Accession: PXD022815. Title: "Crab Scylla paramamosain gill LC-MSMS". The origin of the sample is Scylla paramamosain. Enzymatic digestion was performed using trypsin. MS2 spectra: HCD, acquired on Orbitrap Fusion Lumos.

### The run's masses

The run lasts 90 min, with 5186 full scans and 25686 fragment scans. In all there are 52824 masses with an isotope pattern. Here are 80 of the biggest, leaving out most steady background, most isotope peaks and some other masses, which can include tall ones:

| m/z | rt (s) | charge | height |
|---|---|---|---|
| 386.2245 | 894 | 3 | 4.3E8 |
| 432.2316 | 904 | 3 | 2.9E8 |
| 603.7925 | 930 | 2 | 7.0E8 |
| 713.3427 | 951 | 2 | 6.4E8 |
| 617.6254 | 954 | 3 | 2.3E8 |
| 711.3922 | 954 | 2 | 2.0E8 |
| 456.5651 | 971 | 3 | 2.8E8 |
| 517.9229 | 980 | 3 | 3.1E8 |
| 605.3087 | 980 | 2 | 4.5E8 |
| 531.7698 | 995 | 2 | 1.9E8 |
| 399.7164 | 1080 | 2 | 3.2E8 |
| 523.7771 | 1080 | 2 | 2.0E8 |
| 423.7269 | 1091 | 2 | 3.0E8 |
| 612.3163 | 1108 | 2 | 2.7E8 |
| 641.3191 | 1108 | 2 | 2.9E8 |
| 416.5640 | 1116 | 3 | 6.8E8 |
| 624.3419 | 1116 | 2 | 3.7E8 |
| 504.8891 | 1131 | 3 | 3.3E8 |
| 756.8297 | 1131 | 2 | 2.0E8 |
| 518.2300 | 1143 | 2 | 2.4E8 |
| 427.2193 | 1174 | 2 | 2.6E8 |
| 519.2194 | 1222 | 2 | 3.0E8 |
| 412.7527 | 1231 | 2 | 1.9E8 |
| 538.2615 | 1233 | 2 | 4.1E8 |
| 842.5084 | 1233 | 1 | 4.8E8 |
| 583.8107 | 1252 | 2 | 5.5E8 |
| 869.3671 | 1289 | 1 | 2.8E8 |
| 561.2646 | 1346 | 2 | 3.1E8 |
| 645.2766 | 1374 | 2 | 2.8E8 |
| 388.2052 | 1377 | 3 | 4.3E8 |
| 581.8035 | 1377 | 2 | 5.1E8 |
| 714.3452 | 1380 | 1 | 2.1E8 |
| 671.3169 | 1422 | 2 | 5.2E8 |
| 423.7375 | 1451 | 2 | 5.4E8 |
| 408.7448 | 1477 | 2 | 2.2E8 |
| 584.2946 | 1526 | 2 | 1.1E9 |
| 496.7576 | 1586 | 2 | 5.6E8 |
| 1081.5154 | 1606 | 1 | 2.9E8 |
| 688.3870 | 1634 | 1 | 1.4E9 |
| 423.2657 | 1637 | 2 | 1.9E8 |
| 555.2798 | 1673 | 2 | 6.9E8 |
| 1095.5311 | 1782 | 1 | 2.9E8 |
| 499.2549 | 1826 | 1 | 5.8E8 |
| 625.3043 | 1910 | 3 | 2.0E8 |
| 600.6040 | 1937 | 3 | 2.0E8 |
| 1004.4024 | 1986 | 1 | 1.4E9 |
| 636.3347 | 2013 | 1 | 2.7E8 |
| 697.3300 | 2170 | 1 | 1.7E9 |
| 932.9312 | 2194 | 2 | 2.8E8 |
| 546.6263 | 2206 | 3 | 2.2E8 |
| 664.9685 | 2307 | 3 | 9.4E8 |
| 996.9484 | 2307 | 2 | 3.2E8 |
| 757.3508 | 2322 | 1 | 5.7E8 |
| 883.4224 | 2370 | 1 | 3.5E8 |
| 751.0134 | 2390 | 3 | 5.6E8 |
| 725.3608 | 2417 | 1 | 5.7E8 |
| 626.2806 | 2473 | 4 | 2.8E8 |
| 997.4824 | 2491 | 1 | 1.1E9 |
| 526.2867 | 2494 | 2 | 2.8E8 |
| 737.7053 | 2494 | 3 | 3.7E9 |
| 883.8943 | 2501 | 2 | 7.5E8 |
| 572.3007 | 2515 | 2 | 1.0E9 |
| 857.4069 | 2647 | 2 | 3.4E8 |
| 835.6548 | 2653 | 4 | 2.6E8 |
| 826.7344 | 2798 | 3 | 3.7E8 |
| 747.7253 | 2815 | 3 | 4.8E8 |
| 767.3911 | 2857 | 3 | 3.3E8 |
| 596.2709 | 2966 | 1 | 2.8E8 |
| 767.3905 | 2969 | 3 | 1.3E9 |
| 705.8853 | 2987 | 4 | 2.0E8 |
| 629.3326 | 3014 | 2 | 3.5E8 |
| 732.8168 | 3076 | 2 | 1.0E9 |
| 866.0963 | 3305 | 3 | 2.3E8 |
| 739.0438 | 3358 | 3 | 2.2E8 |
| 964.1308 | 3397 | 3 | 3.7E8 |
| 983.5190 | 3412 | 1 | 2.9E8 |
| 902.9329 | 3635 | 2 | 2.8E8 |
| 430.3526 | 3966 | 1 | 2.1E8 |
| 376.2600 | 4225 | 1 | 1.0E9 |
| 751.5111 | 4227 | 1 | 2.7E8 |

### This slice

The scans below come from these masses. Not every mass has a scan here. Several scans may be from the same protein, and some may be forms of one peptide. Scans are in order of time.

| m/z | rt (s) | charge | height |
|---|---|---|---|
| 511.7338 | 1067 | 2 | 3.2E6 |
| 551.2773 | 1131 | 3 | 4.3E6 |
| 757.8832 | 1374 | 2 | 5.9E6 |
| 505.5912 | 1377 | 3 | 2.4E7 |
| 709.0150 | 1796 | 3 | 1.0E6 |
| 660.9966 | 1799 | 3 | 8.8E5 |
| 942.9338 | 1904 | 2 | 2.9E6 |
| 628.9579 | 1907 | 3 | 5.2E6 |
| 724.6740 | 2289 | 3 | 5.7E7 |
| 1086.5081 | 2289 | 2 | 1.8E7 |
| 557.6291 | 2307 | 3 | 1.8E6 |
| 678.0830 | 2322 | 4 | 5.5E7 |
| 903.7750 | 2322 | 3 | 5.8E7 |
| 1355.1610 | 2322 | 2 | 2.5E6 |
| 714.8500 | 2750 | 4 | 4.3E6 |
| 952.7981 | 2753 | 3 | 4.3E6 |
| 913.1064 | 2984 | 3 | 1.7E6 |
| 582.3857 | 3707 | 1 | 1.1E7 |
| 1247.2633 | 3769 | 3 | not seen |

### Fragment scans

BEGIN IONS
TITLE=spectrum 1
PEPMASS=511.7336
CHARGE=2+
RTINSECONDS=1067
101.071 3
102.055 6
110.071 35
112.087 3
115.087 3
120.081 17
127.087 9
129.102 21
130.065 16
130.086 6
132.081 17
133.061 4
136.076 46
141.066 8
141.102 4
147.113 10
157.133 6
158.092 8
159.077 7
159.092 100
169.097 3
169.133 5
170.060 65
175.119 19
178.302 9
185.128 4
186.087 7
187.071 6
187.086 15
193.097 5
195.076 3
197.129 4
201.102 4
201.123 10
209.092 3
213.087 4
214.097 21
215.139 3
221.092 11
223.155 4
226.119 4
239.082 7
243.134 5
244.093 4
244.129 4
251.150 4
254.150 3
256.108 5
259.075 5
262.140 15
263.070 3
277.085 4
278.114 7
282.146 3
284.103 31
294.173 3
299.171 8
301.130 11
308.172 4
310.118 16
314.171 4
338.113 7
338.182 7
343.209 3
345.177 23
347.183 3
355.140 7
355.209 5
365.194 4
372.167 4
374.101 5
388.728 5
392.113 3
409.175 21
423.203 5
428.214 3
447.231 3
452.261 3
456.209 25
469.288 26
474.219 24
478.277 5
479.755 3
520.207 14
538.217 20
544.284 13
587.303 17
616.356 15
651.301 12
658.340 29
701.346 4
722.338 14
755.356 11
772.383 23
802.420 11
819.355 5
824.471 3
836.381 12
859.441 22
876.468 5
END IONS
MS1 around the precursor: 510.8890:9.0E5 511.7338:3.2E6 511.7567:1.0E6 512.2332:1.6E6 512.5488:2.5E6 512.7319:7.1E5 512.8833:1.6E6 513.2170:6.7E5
Annotated peaks:
  147.113 y1
  262.140 y2
  409.175 y3
  538.217 y4
  651.301 y5
  722.338 y6
  836.381 y7
  301.130 b2
  372.167 b3
  129.102 y1-H2O
  130.086 y1-NH3
  244.129 y2-H2O
  345.177 y3-CH4SO
  474.219 y4-CH4SO
  520.207 y4-H2O
  587.303 y5-CH4SO
  658.340 y6-CH4SO
  772.383 y7-CH4SO
  819.355 y7-NH3
  284.103 b2-NH3
  355.140 b3-NH3
  299.171 int(NAI)
  314.171 int(AIE)
  374.101 int(EM[Oxidation]D-H2O)
  392.113 int(EM[Oxidation]D)
  428.214 int(NAIE)
  102.055 immonium E
  159.092 immonium W
Best hit: WNAIEM[Oxidation]DK (near certain, 99%)
From: Hemocyanin subunit 1 (A0A0U1ZVT9)

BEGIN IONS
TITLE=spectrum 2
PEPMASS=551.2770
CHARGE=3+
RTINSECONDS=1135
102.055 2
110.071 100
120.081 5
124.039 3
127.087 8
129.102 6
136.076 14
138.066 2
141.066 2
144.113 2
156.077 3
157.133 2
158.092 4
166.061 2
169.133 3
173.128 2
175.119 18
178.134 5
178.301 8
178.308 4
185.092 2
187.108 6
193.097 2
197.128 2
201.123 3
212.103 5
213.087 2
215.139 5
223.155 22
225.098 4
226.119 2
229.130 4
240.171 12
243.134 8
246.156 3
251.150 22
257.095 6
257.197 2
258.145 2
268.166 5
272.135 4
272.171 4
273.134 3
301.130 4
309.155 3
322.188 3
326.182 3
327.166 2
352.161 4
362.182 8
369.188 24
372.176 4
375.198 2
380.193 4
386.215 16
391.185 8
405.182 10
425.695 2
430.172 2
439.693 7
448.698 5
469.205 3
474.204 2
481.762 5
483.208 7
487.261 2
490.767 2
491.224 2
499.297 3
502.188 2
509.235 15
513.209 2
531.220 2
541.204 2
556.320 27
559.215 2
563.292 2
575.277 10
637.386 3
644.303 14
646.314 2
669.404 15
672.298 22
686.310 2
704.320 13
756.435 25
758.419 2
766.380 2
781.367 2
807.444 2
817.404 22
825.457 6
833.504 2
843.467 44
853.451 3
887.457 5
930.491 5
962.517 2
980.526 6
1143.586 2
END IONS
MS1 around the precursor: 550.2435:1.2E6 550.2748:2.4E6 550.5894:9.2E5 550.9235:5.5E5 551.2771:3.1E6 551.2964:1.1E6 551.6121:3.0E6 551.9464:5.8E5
Annotated peaks:
  175.119 y1
  386.215 y3
  499.297 y4
  556.320 y5
  669.404 y6
  756.435 y7
  843.467 y8
  980.526 y9
  490.767 y9 2+
  1143.586 y10
  251.150 b2
  380.193 b3
  509.235 b4
  672.298 b5
  405.182 b6 2+
  448.698 b7 2+
  158.092 y1-NH3
  272.135 y2-NH3
  369.188 y3-NH3
  825.457 y8-H2O
  962.517 y9-H2O
  481.762 y9-H2O 2+
  563.292 y10-H2O 2+
  362.182 b3-H2O
  491.224 b4-H2O
  439.693 b7-H2O 2+
  483.208 b8-H2O 2+
  223.155 a2
  644.303 a5
  173.128 int(SL-CO)
  201.123 int(SL)
  212.103 int(PN)
  215.139 int(LE-CO)
  225.098 int(HS)
  243.134 int(LE)
  258.145 int(SLG)
  268.166 int(GLP)
  273.134 int(YH-CO)
  301.130 int(YH)
  372.176 int(LEE)
  430.172 int(EYH)
  559.215 int(EEYH)
  102.055 immonium E
  110.071 immonium H
  136.076 immonium Y
Best hit: HLEEYHSSLGLPNR (near certain, 99%)
From: Hemocyanin subunit 1 (A0A0U1ZVT9)

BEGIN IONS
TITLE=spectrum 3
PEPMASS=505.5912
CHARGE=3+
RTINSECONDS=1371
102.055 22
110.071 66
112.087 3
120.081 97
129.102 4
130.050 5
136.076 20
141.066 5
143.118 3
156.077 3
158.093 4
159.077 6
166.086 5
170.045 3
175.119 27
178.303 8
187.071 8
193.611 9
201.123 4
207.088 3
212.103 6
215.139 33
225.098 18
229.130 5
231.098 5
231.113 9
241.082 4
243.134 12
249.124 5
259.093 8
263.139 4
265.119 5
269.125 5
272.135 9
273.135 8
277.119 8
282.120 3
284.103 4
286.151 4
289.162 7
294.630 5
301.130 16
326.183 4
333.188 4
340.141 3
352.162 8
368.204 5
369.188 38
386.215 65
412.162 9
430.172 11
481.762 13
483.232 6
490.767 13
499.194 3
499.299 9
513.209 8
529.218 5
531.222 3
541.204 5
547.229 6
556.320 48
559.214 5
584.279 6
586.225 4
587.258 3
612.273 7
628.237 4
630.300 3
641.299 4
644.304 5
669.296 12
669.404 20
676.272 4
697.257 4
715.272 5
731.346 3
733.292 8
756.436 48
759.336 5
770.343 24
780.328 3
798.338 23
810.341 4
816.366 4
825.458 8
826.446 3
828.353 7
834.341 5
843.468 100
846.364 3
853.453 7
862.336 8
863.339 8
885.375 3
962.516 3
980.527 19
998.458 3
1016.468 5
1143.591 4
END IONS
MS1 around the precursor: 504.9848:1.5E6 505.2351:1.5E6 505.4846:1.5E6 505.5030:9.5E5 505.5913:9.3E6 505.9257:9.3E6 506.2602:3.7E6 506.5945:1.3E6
Relative to scan 2, this peptide measures about 137.06 Da lighter. Shared peaks include that scan's y4, y5, y6, y7, y8, y9, y9 2+ and y10. Shifted by that mass: that scan's b3 to 243.134 (b2 here).
Annotated peaks:
  175.119 y1
  289.162 y2
  386.215 y3
  193.611 y3 2+
  499.299 y4
  556.320 y5
  669.404 y6
  756.436 y7
  843.468 y8
  980.527 y9
  490.767 y9 2+
  1143.591 y10
  243.134 b2
  759.336 b6
  846.364 b7
  1016.468 b9
  158.093 y1-NH3
  272.135 y2-NH3
  368.204 y3-H2O
  369.188 y3-NH3
  825.458 y8-H2O
  826.446 y8-NH3
  962.516 y9-H2O
  481.762 y9-H2O 2+
  828.353 b7-H2O
  998.458 b9-H2O
  215.139 a2
  201.123 int(SL)
  207.088 int(HS-H2O)
  212.103 int(PN)
  225.098 int(HS)
  231.098 int(EE-CO)
  241.082 int(EE-H2O)
  259.093 int(EE)
  273.135 int(YH-CO)
  301.130 int(YH)
  412.162 int(EYH-H2O)
  430.172 int(EYH)
  559.214 int(EEYH)
  102.055 immonium E
  110.071 immonium H
  112.087 immonium R-NH3
  136.076 immonium Y
Best hit: LEEYHSSLGLPNR (near certain, 99%)
From: Hemocyanin subunit 1 (A0A0U1ZVT9)

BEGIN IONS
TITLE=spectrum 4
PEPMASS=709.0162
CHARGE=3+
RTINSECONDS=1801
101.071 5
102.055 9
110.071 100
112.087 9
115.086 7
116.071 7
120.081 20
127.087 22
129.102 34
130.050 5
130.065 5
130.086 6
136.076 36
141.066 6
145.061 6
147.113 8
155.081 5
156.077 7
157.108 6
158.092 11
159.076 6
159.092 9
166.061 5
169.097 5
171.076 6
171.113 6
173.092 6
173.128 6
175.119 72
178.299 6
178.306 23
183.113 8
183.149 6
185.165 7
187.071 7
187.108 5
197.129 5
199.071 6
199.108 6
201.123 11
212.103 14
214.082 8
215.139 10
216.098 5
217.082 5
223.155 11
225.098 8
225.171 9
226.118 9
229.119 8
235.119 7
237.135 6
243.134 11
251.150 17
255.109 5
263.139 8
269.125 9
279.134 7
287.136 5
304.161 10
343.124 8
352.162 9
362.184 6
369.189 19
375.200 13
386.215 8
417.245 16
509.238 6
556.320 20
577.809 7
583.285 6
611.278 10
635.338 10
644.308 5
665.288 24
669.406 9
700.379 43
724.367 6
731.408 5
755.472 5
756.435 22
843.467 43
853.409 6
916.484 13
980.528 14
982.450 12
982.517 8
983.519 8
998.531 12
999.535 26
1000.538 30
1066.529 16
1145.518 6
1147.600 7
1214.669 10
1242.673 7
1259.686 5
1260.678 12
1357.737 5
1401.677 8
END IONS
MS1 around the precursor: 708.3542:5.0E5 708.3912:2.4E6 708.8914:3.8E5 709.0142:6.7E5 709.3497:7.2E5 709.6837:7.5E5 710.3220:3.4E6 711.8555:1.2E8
Against scan 2, the neutral mass is about 473.22 Da heavier. Shared peaks include that scan's y1, y3, y5, y6, y7, y8 and y9. Moved by the same mass: that scan's b2 to 724.367 (b7 here), b3 to 853.409 (b8 here), b4 to 982.450 (b9 here), b5 to 1145.518 (b10 here).
Annotated peaks:
  175.119 y1
  386.215 y3
  556.320 y5
  669.406 y6
  756.435 y7
  843.467 y8
  980.528 y9
  1401.677 y12
  145.061 b2
  611.278 b6
  724.367 b7
  853.409 b8
  982.450 b9
  1145.518 b10
  157.108 y1-H2O
  158.092 y1-NH3
  369.189 y3-NH3
  214.082 b3-H2O
  343.124 b4-H2O
  583.285 a6
  509.238 int(HLEE)
  102.055 immonium E
  110.071 immonium H
  112.087 immonium R-NH3
  136.076 immonium Y
Best hit: SGSELHLEEYHSSLGLPNR (near certain, 99%)
From: Hemocyanin subunit 1 (A0A0U1ZVT9)

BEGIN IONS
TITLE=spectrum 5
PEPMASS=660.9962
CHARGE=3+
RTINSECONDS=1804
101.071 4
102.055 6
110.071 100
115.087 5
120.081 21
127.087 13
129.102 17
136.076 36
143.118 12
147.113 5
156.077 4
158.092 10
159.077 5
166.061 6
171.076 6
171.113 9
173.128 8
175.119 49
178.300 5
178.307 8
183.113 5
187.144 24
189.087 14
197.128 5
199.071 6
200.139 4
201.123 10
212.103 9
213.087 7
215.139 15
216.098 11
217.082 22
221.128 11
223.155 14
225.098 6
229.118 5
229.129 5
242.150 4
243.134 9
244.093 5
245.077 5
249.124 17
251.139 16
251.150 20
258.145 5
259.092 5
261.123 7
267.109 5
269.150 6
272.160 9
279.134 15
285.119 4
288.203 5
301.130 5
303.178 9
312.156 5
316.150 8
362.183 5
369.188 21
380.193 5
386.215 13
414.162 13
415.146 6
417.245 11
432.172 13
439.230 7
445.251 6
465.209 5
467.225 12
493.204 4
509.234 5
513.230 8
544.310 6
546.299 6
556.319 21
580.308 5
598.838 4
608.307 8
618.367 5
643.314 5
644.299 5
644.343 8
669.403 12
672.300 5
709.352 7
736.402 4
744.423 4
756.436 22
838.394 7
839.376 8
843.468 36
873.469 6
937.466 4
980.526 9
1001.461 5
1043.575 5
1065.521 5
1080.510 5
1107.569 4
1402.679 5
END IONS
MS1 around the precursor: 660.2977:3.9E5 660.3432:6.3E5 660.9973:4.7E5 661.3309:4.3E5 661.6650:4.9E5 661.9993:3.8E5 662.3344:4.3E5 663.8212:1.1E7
Relative to scan 4, this peptide measures about 144.06 Da lighter. Recurring here: scan 4's y1, y3, y5, y6, y7, y8 and y9. Shifted by that mass: that scan's b6 to 467.225 (b4 here), b7 to 580.308 (b5 here), b8 to 709.352 (b6 here), b9 to 838.394 (b7 here), b10 to 1001.461 (b8 here).
Annotated peaks:
  175.119 y1
  386.215 y3
  556.319 y5
  669.403 y6
  756.436 y7
  843.468 y8
  980.526 y9
  217.082 b2
  467.225 b4
  580.308 b5
  709.352 b6
  838.394 b7
  1001.461 b8
  158.092 y1-NH3
  369.188 y3-NH3
  199.071 b2-H2O
  312.156 b3-H2O
  189.087 a2
  439.230 a4
  143.118 int(LG-CO)
  171.113 int(LG)
  173.128 int(SL-CO)
  183.113 int(SL-H2O)
  201.123 int(SL)
  212.103 int(PN)
  215.139 int(EL-CO)
  223.155 int(LH-CO)
  225.098 int(HS)
  243.134 int(EL)
  251.150 int(LH)
  258.145 int(SLG)
  259.092 int(EE)
  301.130 int(YH)
  362.183 int(ELH-H2O)
  380.193 int(ELH)
  509.234 int(HLEE)
  102.055 immonium E
  110.071 immonium H
  136.076 immonium Y
Best hit: SELHLEEYHSSLGLPNR (near certain, 99%)
From: Hemocyanin subunit 1 (A0A0U1ZVT9)

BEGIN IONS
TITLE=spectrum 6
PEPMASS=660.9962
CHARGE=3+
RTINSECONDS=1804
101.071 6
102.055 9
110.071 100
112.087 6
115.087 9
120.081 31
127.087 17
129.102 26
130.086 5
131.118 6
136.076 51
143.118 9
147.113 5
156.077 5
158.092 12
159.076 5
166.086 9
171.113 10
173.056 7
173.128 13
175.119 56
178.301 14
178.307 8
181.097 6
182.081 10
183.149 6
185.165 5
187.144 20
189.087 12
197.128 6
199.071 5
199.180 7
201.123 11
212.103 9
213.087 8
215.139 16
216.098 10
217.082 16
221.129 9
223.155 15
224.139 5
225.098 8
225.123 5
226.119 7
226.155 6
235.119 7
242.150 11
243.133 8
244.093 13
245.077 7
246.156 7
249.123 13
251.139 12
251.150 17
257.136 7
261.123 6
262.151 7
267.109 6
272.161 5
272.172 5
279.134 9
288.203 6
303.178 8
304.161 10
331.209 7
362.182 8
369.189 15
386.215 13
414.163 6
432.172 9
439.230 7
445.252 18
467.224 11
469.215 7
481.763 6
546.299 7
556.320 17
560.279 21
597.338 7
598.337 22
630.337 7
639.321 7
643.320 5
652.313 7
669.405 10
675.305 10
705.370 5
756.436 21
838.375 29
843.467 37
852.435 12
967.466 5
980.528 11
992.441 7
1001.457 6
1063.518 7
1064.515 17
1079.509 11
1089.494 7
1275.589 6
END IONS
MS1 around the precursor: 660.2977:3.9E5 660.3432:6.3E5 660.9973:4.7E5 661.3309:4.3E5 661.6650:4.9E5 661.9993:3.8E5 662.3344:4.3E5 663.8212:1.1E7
The same precursor as scan 5 and at about the same time. The peaks in common include scan 5's b8, y1, y3, y5, y6, y7, y8 and y9.
Annotated peaks:
  175.119 y1
  386.215 y3
  556.320 y5
  669.405 y6
  756.436 y7
  843.467 y8
  980.528 y9
  217.082 b2
  467.224 b4
  1001.457 b8
  158.092 y1-NH3
  369.189 y3-NH3
  481.763 y9-H2O 2+
  199.071 b2-H2O
  189.087 a2
  439.230 a4
  102.055 immonium E
  110.071 immonium H
  112.087 immonium R-NH3
  136.076 immonium Y
Best hit: SELHLEEYHSSLGLPNR (near certain, 99%)
From: Hemocyanin subunit 1 (A0A0U1ZVT9)

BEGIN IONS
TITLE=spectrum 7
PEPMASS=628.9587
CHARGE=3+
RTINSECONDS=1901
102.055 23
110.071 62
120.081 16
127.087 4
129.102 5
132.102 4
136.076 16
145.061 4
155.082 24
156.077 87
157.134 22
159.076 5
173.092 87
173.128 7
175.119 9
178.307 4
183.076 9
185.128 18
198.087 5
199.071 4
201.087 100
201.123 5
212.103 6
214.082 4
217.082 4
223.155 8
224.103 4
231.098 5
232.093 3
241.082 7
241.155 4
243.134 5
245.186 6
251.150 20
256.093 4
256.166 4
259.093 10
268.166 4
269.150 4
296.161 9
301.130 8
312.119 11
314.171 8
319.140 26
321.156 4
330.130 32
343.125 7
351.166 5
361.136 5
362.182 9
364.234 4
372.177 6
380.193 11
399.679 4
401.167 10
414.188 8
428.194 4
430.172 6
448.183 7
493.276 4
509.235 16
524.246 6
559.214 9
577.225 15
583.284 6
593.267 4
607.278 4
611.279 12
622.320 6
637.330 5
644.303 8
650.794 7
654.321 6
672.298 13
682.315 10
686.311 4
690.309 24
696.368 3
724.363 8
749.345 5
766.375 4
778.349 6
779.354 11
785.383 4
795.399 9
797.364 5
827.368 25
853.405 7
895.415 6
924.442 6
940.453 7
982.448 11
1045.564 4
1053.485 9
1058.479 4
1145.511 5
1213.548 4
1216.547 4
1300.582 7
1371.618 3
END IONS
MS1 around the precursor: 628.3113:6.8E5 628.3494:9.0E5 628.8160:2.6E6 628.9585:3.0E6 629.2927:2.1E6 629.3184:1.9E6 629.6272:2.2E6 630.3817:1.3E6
Annotated peaks:
  156.077 y1
  319.140 y2
  448.183 y3
  577.225 y4
  690.309 y5
  827.368 y6
  414.188 y6 2+
  940.453 y7
  1213.548 y10
  607.278 y10 2+
  1300.582 y11
  650.794 y11 2+
  1371.618 y12
  686.311 y12 2+
  201.087 b2
  330.130 b3
  401.167 b4
  301.130 y2-H2O
  430.172 y3-H2O
  559.214 y4-H2O
  672.298 y5-H2O
  183.076 b2-H2O
  312.119 b3-H2O
  173.092 a2
  145.061 int(SG)
  157.134 int(AL-CO)
  159.076 int(AS)
  185.128 int(AL)
  199.071 int(SE-H2O)
  214.082 int(SGS-H2O)
  217.082 int(SE)
  223.155 int(LH-CO)
  231.098 int(EE-CO)
  232.093 int(SGS)
  241.082 int(EE-H2O)
  243.134 int(EL)
  251.150 int(LH)
  256.166 int(ALA)
  259.093 int(EE)
  296.161 int(EAL-H2O)
  314.171 int(EAL)
  361.136 int(SGSE)
  362.182 int(ELH-H2O)
  364.234 int(LHL)
  372.177 int(LEE)
  380.193 int(ELH)
  493.276 int(ELHL)
  509.235 int(HLEE)
  102.055 immonium E
  110.071 immonium H
  136.076 immonium Y
Best hit: AEEALASGSELHLEEYH (near certain, 99%)
From: Hemocyanin subunit 1 (A0A0U1ZVT9)

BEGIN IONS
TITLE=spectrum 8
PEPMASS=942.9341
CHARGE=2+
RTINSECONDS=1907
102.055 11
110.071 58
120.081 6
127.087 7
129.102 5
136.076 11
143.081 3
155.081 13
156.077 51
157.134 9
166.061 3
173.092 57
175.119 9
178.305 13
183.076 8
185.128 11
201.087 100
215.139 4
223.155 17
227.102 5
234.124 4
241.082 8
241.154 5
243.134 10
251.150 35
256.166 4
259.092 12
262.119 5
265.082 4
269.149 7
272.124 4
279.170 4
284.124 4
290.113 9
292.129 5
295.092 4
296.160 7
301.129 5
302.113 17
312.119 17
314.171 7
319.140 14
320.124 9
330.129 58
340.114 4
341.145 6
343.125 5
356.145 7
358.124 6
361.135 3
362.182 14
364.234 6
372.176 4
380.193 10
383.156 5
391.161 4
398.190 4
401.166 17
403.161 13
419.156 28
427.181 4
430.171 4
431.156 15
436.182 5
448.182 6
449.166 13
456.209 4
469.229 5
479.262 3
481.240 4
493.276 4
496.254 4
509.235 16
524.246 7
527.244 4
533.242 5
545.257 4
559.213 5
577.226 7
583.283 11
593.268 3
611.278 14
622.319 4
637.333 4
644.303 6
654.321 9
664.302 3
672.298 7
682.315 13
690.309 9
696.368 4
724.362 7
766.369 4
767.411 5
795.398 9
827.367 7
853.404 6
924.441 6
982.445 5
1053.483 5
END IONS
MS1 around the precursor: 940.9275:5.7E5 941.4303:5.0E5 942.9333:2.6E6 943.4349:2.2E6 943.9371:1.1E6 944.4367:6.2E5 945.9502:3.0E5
The same neutral mass as scan 7, at another charge and at about the same time. Recurring here: that scan's b3, b4, y1, y2, y3, y4, y5 and y6.
Annotated peaks:
  156.077 y1
  319.140 y2
  448.182 y3
  577.226 y4
  690.309 y5
  827.367 y6
  201.087 b2
  330.129 b3
  401.166 b4
  301.129 y2-H2O
  430.171 y3-H2O
  559.213 y4-H2O
  672.298 y5-H2O
  183.076 b2-H2O
  312.119 b3-H2O
  383.156 b4-H2O
  173.092 a2
  157.134 int(AL-CO)
  185.128 int(AL)
  215.139 int(EL-CO)
  223.155 int(LH-CO)
  241.082 int(EE-H2O)
  243.134 int(EL)
  251.150 int(LH)
  256.166 int(ALA)
  259.092 int(EE)
  296.160 int(EAL-H2O)
  314.171 int(EAL)
  361.135 int(SGSE)
  362.182 int(ELH-H2O)
  364.234 int(LHL)
  372.176 int(LEE)
  380.193 int(ELH)
  493.276 int(ELHL)
  509.235 int(HLEE)
  102.055 immonium E
  110.071 immonium H
  136.076 immonium Y
Best hit: AEEALASGSELHLEEYH (near certain, 99%)
From: Hemocyanin subunit 1 (A0A0U1ZVT9)

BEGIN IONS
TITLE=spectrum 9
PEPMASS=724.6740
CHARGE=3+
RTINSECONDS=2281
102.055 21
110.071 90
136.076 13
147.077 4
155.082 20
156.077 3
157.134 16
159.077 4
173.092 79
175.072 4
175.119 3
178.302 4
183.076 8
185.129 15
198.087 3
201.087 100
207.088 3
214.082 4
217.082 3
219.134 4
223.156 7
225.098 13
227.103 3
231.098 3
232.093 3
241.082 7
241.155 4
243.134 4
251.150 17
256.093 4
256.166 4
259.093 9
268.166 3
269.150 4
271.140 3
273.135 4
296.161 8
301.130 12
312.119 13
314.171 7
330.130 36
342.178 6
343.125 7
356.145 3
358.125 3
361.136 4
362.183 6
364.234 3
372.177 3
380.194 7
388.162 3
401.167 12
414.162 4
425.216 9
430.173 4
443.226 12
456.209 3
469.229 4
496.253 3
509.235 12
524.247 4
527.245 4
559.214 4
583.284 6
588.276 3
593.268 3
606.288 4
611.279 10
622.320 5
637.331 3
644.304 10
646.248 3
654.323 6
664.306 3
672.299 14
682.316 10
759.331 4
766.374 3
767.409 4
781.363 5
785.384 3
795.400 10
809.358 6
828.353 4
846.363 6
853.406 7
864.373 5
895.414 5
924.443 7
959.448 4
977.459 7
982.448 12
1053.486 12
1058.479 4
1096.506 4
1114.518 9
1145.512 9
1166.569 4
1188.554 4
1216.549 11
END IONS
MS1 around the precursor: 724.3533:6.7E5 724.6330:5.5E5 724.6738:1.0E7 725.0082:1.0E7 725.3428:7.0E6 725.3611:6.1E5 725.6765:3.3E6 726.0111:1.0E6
Compared with scan 7, this peptide measures about 287.15 Da heavier. Recurring here: scan 7's b2, b3 and b4. Shifted by that mass: that scan's y1 to 443.226 (y4 here), y2 to 606.288 (y5 here), y4 to 864.373 (y7 here), y5 to 977.459 (y8 here), y6 to 1114.518 (y9 here).
Annotated peaks:
  219.134 y2
  443.226 y4
  606.288 y5
  864.373 y7
  977.459 y8
  1114.518 y9
  201.087 b2
  330.130 b3
  401.167 b4
  425.216 y4-H2O
  588.276 y5-H2O
  846.363 y7-H2O
  959.448 y8-H2O
  1096.506 y9-H2O
  183.076 b2-H2O
  312.119 b3-H2O
  173.092 a2
  147.077 int(SS-CO)
  157.134 int(AL-CO)
  159.077 int(AS)
  175.072 int(SS)
  185.129 int(AL)
  207.088 int(HS-H2O)
  214.082 int(SGS-H2O)
  217.082 int(SE)
  223.156 int(LH-CO)
  225.098 int(HS)
  231.098 int(EE-CO)
  232.093 int(SGS)
  241.082 int(EE-H2O)
  243.134 int(EL)
  251.150 int(LH)
  256.166 int(ALA)
  259.093 int(EE)
  273.135 int(YH-CO)
  296.161 int(EAL-H2O)
  301.130 int(YH)
  314.171 int(EAL)
  361.136 int(SGSE)
  362.183 int(ELH-H2O)
  364.234 int(LHL)
  372.177 int(LEE)
  380.194 int(ELH)
  388.162 int(YHS)
  430.173 int(EYH)
  509.235 int(HLEE)
  559.214 int(EEYH)
  102.055 immonium E
  110.071 immonium H
  136.076 immonium Y
Best hit: AEEALASGSELHLEEYHSSL (very likely, 90%)
From: Hemocyanin subunit 1 (A0A0U1ZVT9)

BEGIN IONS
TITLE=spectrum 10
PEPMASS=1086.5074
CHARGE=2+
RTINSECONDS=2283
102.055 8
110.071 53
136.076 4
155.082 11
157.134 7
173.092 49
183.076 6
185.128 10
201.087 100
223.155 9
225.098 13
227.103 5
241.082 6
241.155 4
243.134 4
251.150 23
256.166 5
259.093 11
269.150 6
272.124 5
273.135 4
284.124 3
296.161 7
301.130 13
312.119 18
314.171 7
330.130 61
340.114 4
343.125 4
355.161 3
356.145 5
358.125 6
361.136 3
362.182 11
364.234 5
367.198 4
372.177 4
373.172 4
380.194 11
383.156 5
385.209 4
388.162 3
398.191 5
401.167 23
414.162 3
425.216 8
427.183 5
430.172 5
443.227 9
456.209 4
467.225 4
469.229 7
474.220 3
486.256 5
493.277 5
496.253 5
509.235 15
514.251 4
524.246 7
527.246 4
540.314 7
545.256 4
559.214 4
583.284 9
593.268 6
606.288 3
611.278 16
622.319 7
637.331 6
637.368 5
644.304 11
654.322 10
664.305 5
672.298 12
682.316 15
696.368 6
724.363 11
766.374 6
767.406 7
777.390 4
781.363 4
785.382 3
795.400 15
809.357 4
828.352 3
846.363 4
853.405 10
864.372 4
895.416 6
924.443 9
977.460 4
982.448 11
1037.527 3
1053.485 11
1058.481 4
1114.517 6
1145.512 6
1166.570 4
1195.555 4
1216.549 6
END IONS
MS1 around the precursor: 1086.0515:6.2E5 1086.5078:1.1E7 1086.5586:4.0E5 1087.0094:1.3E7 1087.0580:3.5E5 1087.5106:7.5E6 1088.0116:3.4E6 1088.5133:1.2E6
Same neutral mass as scan 9, in a different charge state and at about the same time. Shared peaks include scan 9's b2, b3, b4, y4, y5, y7, y8 and y9.
Annotated peaks:
  443.227 y4
  606.288 y5
  864.372 y7
  977.460 y8
  1114.517 y9
  201.087 b2
  330.130 b3
  401.167 b4
  514.251 b5
  1195.555 b12
  425.216 y4-H2O
  846.363 y7-H2O
  183.076 b2-H2O
  312.119 b3-H2O
  383.156 b4-H2O
  173.092 a2
  373.172 a4
  486.256 a5
  157.134 int(AL-CO)
  185.128 int(AL)
  223.155 int(LH-CO)
  225.098 int(HS)
  241.082 int(EE-H2O)
  243.134 int(EL)
  251.150 int(LH)
  256.166 int(ALA)
  259.093 int(EE)
  273.135 int(YH-CO)
  296.161 int(EAL-H2O)
  301.130 int(YH)
  314.171 int(EAL)
  361.136 int(SGSE)
  362.182 int(ELH-H2O)
  364.234 int(LHL)
  372.177 int(LEE)
  380.194 int(ELH)
  385.209 int(EALA)
  388.162 int(YHS)
  430.172 int(EYH)
  467.225 int(SELH)
  493.277 int(ELHL)
  509.235 int(HLEE)
  559.214 int(EEYH)
  102.055 immonium E
  110.071 immonium H
  136.076 immonium Y
Best hit: AEEALASGSELHLEEYHSSL (very likely, 90%)
From: Hemocyanin subunit 1 (A0A0U1ZVT9)

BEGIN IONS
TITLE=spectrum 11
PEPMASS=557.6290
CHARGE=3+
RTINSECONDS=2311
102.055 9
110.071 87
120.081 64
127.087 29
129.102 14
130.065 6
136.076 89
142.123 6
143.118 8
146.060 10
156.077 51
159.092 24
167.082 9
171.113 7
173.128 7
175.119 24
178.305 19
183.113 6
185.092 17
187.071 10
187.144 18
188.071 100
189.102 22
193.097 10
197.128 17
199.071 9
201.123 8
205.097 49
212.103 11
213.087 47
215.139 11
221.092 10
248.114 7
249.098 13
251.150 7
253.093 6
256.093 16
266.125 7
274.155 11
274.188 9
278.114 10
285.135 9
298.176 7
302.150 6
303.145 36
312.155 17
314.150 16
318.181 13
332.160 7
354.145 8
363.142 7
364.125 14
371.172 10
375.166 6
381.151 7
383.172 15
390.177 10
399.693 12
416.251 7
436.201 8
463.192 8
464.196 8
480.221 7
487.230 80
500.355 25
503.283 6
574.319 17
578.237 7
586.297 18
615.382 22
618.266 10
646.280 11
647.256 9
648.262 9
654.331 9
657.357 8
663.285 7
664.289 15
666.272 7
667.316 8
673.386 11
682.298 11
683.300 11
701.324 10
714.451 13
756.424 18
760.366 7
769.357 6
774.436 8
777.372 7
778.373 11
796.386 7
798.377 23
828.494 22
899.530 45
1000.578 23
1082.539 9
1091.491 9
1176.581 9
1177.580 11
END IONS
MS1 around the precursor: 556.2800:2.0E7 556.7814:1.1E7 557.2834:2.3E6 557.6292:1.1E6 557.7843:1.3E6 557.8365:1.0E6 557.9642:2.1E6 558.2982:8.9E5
Annotated peaks:
  156.077 y1
  303.145 y2
  390.177 y3
  487.230 y4
  586.297 y5
  701.324 y6
  798.377 y7
  399.693 y7 2+
  416.251 b4
  503.283 b5
  574.319 b6
  673.386 b7
  774.436 b8
  285.135 y2-H2O
  756.424 b8-H2O
  298.176 int(TVP)
  312.155 int(VPD)
  314.150 int(PSF-H2O)
  332.160 int(PSF)
  110.071 immonium H
  120.081 immonium F
Best hit: SSKLSAVTVPDVPSFH (near certain, 99%)
From: Hemocyanin subunit 1 (A0A0U1ZVT9)

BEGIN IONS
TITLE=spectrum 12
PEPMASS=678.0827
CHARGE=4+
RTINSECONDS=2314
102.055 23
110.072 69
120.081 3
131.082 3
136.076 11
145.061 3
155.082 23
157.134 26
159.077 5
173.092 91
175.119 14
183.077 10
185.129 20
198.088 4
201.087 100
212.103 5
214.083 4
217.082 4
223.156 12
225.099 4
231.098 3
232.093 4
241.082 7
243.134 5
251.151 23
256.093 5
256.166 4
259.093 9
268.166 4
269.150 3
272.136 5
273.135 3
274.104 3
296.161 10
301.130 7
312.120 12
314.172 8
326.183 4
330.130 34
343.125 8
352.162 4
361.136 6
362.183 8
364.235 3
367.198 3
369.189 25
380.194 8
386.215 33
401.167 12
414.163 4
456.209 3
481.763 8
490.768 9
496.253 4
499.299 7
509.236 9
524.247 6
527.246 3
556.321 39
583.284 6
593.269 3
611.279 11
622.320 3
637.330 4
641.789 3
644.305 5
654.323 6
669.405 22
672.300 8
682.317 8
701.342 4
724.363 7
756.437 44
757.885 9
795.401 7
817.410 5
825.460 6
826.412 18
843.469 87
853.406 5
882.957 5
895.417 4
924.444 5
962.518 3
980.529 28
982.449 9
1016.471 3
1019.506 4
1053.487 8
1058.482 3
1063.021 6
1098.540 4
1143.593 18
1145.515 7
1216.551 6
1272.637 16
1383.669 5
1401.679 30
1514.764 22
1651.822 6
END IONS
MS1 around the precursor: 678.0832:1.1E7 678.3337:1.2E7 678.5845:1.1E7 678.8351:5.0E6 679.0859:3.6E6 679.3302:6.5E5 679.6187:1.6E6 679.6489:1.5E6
Compared with scan 10, the neutral mass is about 537.30 Da heavier. Recurring here: scan 10's b2, b3 and b4. Moved by the same mass: that scan's y4 to 980.529 (y9 here), y5 to 1143.593 (y10 here), y7 to 1401.679 (y12 here), y8 to 1514.764 (y13 here), y9 to 1651.822 (y14 here).
Annotated peaks:
  175.119 y1
  386.215 y3
  499.299 y4
  556.321 y5
  669.405 y6
  756.437 y7
  843.469 y8
  980.529 y9
  490.768 y9 2+
  1143.593 y10
  1272.637 y11
  1401.679 y12
  701.342 y12 2+
  1514.764 y13
  757.885 y13 2+
  1651.822 y14
  826.412 y14 2+
  882.957 y15 2+
  1019.506 y18 2+
  1063.021 y19 2+
  1098.540 y20 2+
  201.087 b2
  330.130 b3
  401.167 b4
  272.136 y2-NH3
  369.189 y3-NH3
  825.460 y8-H2O
  962.518 y9-H2O
  481.763 y9-H2O 2+
  1383.669 y12-H2O
  817.410 y14-H2O 2+
  183.077 b2-H2O
  312.120 b3-H2O
  173.092 a2
  131.082 int(AS-CO)
  145.061 int(SG)
  157.134 int(AL-CO)
  159.077 int(AS)
  185.129 int(AL)
  212.103 int(PN)
  214.083 int(SGS-H2O)
  217.082 int(SE)
  223.156 int(LH-CO)
  225.099 int(HS)
  231.098 int(EE-CO)
  232.093 int(SGS)
  241.082 int(EE-H2O)
  243.134 int(EL)
  251.151 int(LH)
  256.093 int(GSE-H2O)
  256.166 int(ALA)
  259.093 int(EE)
  268.166 int(GLP)
  273.135 int(YH-CO)
  274.104 int(GSE)
  296.161 int(EAL-H2O)
  301.130 int(YH)
  314.172 int(EAL)
  361.136 int(SGSE)
  362.183 int(ELH-H2O)
  364.235 int(LHL)
  380.194 int(ELH)
  509.236 int(HLEE)
  102.055 immonium E
  110.072 immonium H
  136.076 immonium Y
Best hit: AEEALASGSELHLEEYHSSLGLPNR (near certain, 99%)
From: Hemocyanin subunit 1 (A0A0U1ZVT9)

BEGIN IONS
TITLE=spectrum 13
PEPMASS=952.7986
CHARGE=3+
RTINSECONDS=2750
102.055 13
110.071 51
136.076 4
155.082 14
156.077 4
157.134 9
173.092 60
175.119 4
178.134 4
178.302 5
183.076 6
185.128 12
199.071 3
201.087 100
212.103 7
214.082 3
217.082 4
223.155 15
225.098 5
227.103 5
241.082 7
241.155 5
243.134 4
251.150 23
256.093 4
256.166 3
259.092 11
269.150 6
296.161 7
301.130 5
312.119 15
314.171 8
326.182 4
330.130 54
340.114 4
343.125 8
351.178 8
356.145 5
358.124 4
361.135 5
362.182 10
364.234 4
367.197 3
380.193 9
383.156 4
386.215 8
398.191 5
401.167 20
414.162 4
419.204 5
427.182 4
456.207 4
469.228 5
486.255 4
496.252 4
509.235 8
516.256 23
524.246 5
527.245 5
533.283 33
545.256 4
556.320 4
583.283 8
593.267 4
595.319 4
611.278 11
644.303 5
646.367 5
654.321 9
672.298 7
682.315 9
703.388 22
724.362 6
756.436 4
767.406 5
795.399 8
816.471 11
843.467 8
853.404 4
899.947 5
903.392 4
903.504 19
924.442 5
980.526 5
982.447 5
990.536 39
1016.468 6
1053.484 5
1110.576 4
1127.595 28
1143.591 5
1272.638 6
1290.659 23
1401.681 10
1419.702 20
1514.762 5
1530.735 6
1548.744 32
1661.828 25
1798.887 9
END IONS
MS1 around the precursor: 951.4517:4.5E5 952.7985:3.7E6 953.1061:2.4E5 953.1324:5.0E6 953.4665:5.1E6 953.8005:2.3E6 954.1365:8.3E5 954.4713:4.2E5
Relative to scan 12, the neutral mass is about 147.07 Da heavier. Recurring here: scan 12's b2, b3 and b4. Moved by the same mass: scan 12's y3 to 533.283 (y4 here), y4 to 646.367 (y5 here), y5 to 703.388 (y6 here), y6 to 816.471 (y7 here), y7 to 903.504 (y8 here).
Annotated peaks:
  533.283 y4
  646.367 y5
  703.388 y6
  816.471 y7
  903.504 y8
  990.536 y9
  1127.595 y10
  1290.659 y11
  1419.702 y12
  1548.744 y13
  1661.828 y14
  1798.887 y15
  899.947 y15 2+
  201.087 b2
  330.130 b3
  401.167 b4
  419.204 y3-NH3
  516.256 y4-NH3
  1110.576 y10-NH3
  1272.638 y11-H2O
  1401.681 y12-H2O
  1530.735 y13-H2O
  183.076 b2-H2O
  312.119 b3-H2O
  383.156 b4-H2O
  173.092 a2
  157.134 int(AL-CO)
  185.128 int(AL)
  199.071 int(SE-H2O)
  212.103 int(PN)
  217.082 int(SE)
  223.155 int(LH-CO)
  225.098 int(HS)
  241.082 int(EE-H2O)
  243.134 int(EL)
  251.150 int(LH)
  256.166 int(ALA)
  259.092 int(EE)
  296.161 int(EAL-H2O)
  301.130 int(YH)
  314.171 int(EAL)
  361.135 int(SGSE)
  362.182 int(ELH-H2O)
  364.234 int(LHL)
  380.193 int(ELH)
  509.235 int(HLEE)
  102.055 immonium E
  110.071 immonium H
  136.076 immonium Y
Best hit: AEEALASGSELHLEEYHSSLGLPNRF (near certain, 99%)
From: Hemocyanin subunit 1 (A0A0U1ZVT9)

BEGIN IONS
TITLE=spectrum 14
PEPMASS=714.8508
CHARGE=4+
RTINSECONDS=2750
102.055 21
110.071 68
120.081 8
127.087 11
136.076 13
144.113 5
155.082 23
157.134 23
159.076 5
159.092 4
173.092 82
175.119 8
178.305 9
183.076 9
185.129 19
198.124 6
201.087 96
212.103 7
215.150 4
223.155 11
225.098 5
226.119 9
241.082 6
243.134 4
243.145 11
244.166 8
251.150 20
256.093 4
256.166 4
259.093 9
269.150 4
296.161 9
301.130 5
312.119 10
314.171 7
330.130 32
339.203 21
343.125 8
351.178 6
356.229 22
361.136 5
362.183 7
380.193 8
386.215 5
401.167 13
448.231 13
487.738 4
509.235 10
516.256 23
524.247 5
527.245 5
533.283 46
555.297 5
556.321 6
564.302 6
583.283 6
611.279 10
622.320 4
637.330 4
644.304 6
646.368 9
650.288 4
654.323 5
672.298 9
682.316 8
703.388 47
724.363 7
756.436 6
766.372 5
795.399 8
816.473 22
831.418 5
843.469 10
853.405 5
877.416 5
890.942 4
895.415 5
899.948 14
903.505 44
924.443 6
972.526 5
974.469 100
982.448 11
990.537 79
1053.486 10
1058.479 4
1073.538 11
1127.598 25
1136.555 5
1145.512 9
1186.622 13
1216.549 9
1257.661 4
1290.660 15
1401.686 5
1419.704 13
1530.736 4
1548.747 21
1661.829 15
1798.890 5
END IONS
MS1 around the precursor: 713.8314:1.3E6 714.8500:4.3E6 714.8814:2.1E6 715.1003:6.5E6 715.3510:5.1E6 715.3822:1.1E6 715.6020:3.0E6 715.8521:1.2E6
Same neutral mass as scan 13, at another charge and at about the same time. Shared peaks include scan 13's y9, y10, y11, y12, y13, y14, y15 and y15 2+.
Annotated peaks:
  533.283 y4
  646.368 y5
  703.388 y6
  816.473 y7
  903.505 y8
  990.537 y9
  1127.598 y10
  564.302 y10 2+
  1290.660 y11
  1419.704 y12
  1548.747 y13
  1661.829 y14
  831.418 y14 2+
  1798.890 y15
  899.948 y15 2+
  1136.555 y20 2+
  201.087 b2
  330.130 b3
  401.167 b4
  516.256 y4-NH3
  972.526 y9-H2O
  555.297 y10-H2O 2+
  1401.686 y12-H2O
  1530.736 y13-H2O
  890.942 y15-H2O 2+
  183.076 b2-H2O
  312.119 b3-H2O
  173.092 a2
  157.134 int(AL-CO)
  159.076 int(AS)
  185.129 int(AL)
  212.103 int(PN)
  223.155 int(LH-CO)
  225.098 int(HS)
  241.082 int(EE-H2O)
  243.134 int(EL)
  251.150 int(LH)
  256.166 int(ALA)
  259.093 int(EE)
  296.161 int(EAL-H2O)
  301.130 int(YH)
  314.171 int(EAL)
  361.136 int(SGSE)
  362.183 int(ELH-H2O)
  380.193 int(ELH)
  509.235 int(HLEE)
  102.055 immonium E
  110.071 immonium H
  120.081 immonium F
  136.076 immonium Y
Best hit: AEEALASGSELHLEEYHSSLGLPNRF (near certain, 99%)
From: Hemocyanin subunit 1 (A0A0U1ZVT9)

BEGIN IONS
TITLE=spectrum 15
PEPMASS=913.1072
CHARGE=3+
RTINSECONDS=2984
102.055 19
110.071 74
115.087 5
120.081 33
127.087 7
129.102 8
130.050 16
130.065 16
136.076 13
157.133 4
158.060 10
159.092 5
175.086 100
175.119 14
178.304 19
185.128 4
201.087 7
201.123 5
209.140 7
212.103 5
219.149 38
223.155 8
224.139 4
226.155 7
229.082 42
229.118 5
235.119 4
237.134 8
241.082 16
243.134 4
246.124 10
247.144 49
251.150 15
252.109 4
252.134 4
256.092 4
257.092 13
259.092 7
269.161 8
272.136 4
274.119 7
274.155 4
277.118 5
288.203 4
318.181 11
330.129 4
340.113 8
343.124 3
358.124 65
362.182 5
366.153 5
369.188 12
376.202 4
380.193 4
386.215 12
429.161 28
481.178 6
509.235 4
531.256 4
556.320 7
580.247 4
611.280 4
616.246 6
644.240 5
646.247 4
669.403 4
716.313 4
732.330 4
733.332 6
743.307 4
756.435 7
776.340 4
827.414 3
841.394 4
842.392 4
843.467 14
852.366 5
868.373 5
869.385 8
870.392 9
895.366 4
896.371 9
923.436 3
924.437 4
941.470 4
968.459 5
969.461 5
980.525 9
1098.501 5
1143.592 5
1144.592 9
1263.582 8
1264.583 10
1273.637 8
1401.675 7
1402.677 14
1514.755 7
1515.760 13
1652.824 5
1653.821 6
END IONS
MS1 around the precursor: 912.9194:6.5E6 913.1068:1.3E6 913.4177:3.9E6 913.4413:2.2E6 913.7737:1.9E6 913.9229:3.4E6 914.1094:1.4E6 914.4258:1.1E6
Compared with scan 12, the neutral mass is about 28.00 Da heavier. Recurring here: scan 12's y5, y6, y7, y8, y9, y10, y12 and y13. Moved by the same mass: that scan's b2 to 229.082, b3 to 358.124, b4 to 429.161.
Annotated peaks:
  175.119 y1
  386.215 y3
  556.320 y5
  669.403 y6
  756.435 y7
  843.467 y8
  980.525 y9
  1143.592 y10
  1401.675 y12
  1514.755 y13
  229.082 b2
  358.124 b3
  429.161 b4
  272.136 y2-NH3
  369.188 y3-NH3
  340.113 b3-H2O
  870.392 b16-H2O 2+
  201.087 a2
  330.129 a3
  362.182 int(ELH-H2O)
  380.193 int(ELH)
  509.235 int(HLEE)
  102.055 immonium E
  110.071 immonium H
  136.076 immonium Y
Best hit: [Formyl]-AEEALASGSELHLEEYHSSLGLPNR (very likely, 85%); else another sequence or form (long shot, 15%)
From: Hemocyanin subunit 1 (A0A0U1ZVT9)

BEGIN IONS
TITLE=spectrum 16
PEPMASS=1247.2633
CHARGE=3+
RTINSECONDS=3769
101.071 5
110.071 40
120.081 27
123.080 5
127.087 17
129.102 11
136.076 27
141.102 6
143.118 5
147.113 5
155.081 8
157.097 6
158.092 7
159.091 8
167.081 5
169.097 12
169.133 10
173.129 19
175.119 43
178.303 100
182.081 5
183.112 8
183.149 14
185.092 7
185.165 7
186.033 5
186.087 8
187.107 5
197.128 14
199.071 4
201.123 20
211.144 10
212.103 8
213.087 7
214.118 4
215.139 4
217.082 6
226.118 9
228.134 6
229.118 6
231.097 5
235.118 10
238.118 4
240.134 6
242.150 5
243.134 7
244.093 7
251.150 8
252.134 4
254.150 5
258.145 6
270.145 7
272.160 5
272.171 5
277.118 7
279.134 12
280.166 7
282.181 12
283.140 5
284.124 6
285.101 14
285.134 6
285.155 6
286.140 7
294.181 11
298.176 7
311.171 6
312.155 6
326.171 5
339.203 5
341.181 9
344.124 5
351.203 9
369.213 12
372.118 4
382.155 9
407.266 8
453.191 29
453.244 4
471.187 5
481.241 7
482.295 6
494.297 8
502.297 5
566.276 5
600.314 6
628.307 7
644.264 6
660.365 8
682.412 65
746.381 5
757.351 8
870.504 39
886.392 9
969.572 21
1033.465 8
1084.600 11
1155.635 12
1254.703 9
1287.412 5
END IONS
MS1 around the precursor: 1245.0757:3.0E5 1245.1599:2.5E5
Annotated peaks:
  175.119 y1
  243.134 b2
  481.241 b4
  628.307 b5
  757.351 b6
  886.392 b7
  1033.465 b8
  158.092 y1-NH3
  326.171 b3-H2O
  215.139 a2
  453.244 a4
  600.314 a5
  110.071 immonium H
  120.081 immonium F
  136.076 immonium Y
Best hit: LETHFEEFEYSLVN[Deamidated]AVDDTTEVADVPISAKVDR (toss-up, 55%); else another sequence or form (toss-up, 45%)
From: Hemocyanin subunit 1 (A0A0U1ZVT9), if the peptide is right

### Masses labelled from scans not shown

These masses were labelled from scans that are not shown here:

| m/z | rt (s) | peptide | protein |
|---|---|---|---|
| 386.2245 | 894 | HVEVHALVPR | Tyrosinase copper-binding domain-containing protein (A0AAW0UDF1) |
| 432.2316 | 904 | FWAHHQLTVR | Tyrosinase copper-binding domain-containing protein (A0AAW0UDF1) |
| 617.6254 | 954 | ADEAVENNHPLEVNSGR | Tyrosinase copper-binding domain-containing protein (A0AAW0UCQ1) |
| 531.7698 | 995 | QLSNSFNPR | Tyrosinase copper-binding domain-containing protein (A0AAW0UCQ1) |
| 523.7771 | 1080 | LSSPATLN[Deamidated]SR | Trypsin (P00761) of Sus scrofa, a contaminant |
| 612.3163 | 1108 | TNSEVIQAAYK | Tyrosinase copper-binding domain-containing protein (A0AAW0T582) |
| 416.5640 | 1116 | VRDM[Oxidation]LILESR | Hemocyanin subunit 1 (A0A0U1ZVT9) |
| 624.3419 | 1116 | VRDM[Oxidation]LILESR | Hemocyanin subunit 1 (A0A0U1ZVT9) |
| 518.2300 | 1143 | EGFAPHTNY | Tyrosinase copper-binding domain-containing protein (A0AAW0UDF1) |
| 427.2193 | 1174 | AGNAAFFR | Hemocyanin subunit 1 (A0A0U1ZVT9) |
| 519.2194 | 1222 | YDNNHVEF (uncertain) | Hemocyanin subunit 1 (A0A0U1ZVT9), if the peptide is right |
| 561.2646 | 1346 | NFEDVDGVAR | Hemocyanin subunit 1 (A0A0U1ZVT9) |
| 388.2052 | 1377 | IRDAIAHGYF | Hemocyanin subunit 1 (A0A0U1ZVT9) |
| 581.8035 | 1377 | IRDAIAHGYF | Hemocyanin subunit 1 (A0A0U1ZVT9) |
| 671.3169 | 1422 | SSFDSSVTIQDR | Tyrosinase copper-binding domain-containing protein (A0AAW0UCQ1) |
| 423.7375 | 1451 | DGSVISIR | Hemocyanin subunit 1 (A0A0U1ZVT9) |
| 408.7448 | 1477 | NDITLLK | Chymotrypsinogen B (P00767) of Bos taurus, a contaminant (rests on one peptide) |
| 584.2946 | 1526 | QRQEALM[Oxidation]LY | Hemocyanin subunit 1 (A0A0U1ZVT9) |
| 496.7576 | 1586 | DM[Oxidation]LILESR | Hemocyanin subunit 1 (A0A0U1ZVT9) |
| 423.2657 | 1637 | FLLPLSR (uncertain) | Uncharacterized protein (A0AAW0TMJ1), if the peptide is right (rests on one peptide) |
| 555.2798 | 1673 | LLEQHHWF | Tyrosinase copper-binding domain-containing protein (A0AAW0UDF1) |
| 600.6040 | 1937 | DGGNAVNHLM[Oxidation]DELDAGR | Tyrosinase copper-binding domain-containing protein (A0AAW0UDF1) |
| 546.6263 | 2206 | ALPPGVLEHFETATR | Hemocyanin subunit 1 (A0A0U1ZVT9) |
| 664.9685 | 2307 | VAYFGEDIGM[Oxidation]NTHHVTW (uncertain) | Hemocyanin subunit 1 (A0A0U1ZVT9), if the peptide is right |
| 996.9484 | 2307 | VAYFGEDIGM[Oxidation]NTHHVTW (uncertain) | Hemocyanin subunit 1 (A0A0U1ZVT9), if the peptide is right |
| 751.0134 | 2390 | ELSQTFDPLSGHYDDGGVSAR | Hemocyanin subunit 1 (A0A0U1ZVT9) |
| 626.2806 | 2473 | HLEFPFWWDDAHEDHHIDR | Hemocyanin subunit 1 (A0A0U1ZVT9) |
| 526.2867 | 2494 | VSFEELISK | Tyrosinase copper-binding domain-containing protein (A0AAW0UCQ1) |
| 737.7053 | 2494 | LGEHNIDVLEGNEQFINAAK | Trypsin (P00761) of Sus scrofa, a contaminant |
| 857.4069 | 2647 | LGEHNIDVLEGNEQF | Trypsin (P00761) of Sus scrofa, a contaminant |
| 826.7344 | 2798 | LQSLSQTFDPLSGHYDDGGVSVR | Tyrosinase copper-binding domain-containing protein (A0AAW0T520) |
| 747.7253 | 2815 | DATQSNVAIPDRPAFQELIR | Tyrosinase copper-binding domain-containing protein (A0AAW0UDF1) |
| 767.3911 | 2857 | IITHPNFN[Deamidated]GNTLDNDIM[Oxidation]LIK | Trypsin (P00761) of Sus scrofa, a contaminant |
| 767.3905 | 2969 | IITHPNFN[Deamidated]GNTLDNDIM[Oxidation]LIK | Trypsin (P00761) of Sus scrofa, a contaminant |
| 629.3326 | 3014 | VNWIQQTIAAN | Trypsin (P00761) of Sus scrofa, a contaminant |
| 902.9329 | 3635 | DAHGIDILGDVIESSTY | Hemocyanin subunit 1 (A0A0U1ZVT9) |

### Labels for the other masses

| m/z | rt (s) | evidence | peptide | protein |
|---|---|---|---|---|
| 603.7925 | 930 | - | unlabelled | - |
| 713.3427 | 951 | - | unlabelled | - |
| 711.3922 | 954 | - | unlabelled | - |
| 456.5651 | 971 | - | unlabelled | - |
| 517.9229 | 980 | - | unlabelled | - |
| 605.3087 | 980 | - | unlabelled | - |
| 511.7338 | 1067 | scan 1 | WNAIEM[Oxidation]DK | Hemocyanin subunit 1 (A0A0U1ZVT9) |
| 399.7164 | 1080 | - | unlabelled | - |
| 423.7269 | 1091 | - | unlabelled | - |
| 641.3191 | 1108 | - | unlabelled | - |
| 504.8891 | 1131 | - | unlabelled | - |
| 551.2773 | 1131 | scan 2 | HLEEYHSSLGLPNR | Hemocyanin subunit 1 (A0A0U1ZVT9) |
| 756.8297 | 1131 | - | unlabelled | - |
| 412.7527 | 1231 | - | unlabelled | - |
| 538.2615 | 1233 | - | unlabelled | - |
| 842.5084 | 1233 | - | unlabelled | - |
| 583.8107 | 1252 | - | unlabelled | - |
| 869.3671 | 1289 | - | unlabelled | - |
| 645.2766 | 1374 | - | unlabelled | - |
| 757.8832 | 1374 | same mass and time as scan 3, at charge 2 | LEEYHSSLGLPNR | Hemocyanin subunit 1 (A0A0U1ZVT9) |
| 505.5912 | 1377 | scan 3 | LEEYHSSLGLPNR | Hemocyanin subunit 1 (A0A0U1ZVT9) |
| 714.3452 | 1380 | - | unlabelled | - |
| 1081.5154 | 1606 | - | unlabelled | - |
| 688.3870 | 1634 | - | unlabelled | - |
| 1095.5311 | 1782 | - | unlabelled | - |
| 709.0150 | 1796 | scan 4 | SGSELHLEEYHSSLGLPNR | Hemocyanin subunit 1 (A0A0U1ZVT9) |
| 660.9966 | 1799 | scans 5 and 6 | SELHLEEYHSSLGLPNR | Hemocyanin subunit 1 (A0A0U1ZVT9) |
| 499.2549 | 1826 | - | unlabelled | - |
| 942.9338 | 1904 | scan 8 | AEEALASGSELHLEEYH | Hemocyanin subunit 1 (A0A0U1ZVT9) |
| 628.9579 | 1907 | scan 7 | AEEALASGSELHLEEYH | Hemocyanin subunit 1 (A0A0U1ZVT9) |
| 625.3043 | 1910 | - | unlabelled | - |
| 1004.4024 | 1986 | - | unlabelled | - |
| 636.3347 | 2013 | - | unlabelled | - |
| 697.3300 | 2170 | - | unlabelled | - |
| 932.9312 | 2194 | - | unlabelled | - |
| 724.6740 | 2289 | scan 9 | AEEALASGSELHLEEYHSSL | Hemocyanin subunit 1 (A0A0U1ZVT9) |
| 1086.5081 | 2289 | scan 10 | AEEALASGSELHLEEYHSSL | Hemocyanin subunit 1 (A0A0U1ZVT9) |
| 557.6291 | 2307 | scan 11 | SSKLSAVTVPDVPSFH | Hemocyanin subunit 1 (A0A0U1ZVT9) |
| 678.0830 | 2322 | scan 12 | AEEALASGSELHLEEYHSSLGLPNR | Hemocyanin subunit 1 (A0A0U1ZVT9) |
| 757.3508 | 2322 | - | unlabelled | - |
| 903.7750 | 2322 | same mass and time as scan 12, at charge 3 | AEEALASGSELHLEEYHSSLGLPNR | Hemocyanin subunit 1 (A0A0U1ZVT9) |
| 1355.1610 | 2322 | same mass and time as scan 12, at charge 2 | AEEALASGSELHLEEYHSSLGLPNR | Hemocyanin subunit 1 (A0A0U1ZVT9) |
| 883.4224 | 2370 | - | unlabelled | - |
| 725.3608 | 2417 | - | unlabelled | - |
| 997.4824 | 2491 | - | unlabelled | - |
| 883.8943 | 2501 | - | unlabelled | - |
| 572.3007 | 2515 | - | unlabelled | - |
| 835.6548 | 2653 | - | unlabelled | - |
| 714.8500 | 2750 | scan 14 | AEEALASGSELHLEEYHSSLGLPNRF | Hemocyanin subunit 1 (A0A0U1ZVT9) |
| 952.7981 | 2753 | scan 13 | AEEALASGSELHLEEYHSSLGLPNRF | Hemocyanin subunit 1 (A0A0U1ZVT9) |
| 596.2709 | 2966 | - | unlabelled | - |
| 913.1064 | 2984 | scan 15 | [Formyl]-AEEALASGSELHLEEYHSSLGLPNR | Hemocyanin subunit 1 (A0A0U1ZVT9) |
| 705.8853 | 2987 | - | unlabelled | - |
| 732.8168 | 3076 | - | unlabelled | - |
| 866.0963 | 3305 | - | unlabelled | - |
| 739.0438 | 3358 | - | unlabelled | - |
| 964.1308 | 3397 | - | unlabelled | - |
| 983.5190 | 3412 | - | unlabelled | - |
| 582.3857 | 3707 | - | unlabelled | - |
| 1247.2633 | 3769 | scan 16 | LETHFEEFEYSLVN[Deamidated]AVDDTTEVADVPISAKVDR (uncertain) | Hemocyanin subunit 1 (A0A0U1ZVT9), if the peptide is right |
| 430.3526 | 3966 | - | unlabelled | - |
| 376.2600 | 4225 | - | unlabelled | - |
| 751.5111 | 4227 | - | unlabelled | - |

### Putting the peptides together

- Scans 1, 2, 3, 4, 5, 6, 7, 8, 9, 10, 11, 12, 13, 14 and 15: 10 peptides of Hemocyanin subunit 1 (A0A0U1ZVT9). These scans cover residues 523-530, 545-560 and 566-591 of its 676 residues. Scan 16 may belong here too.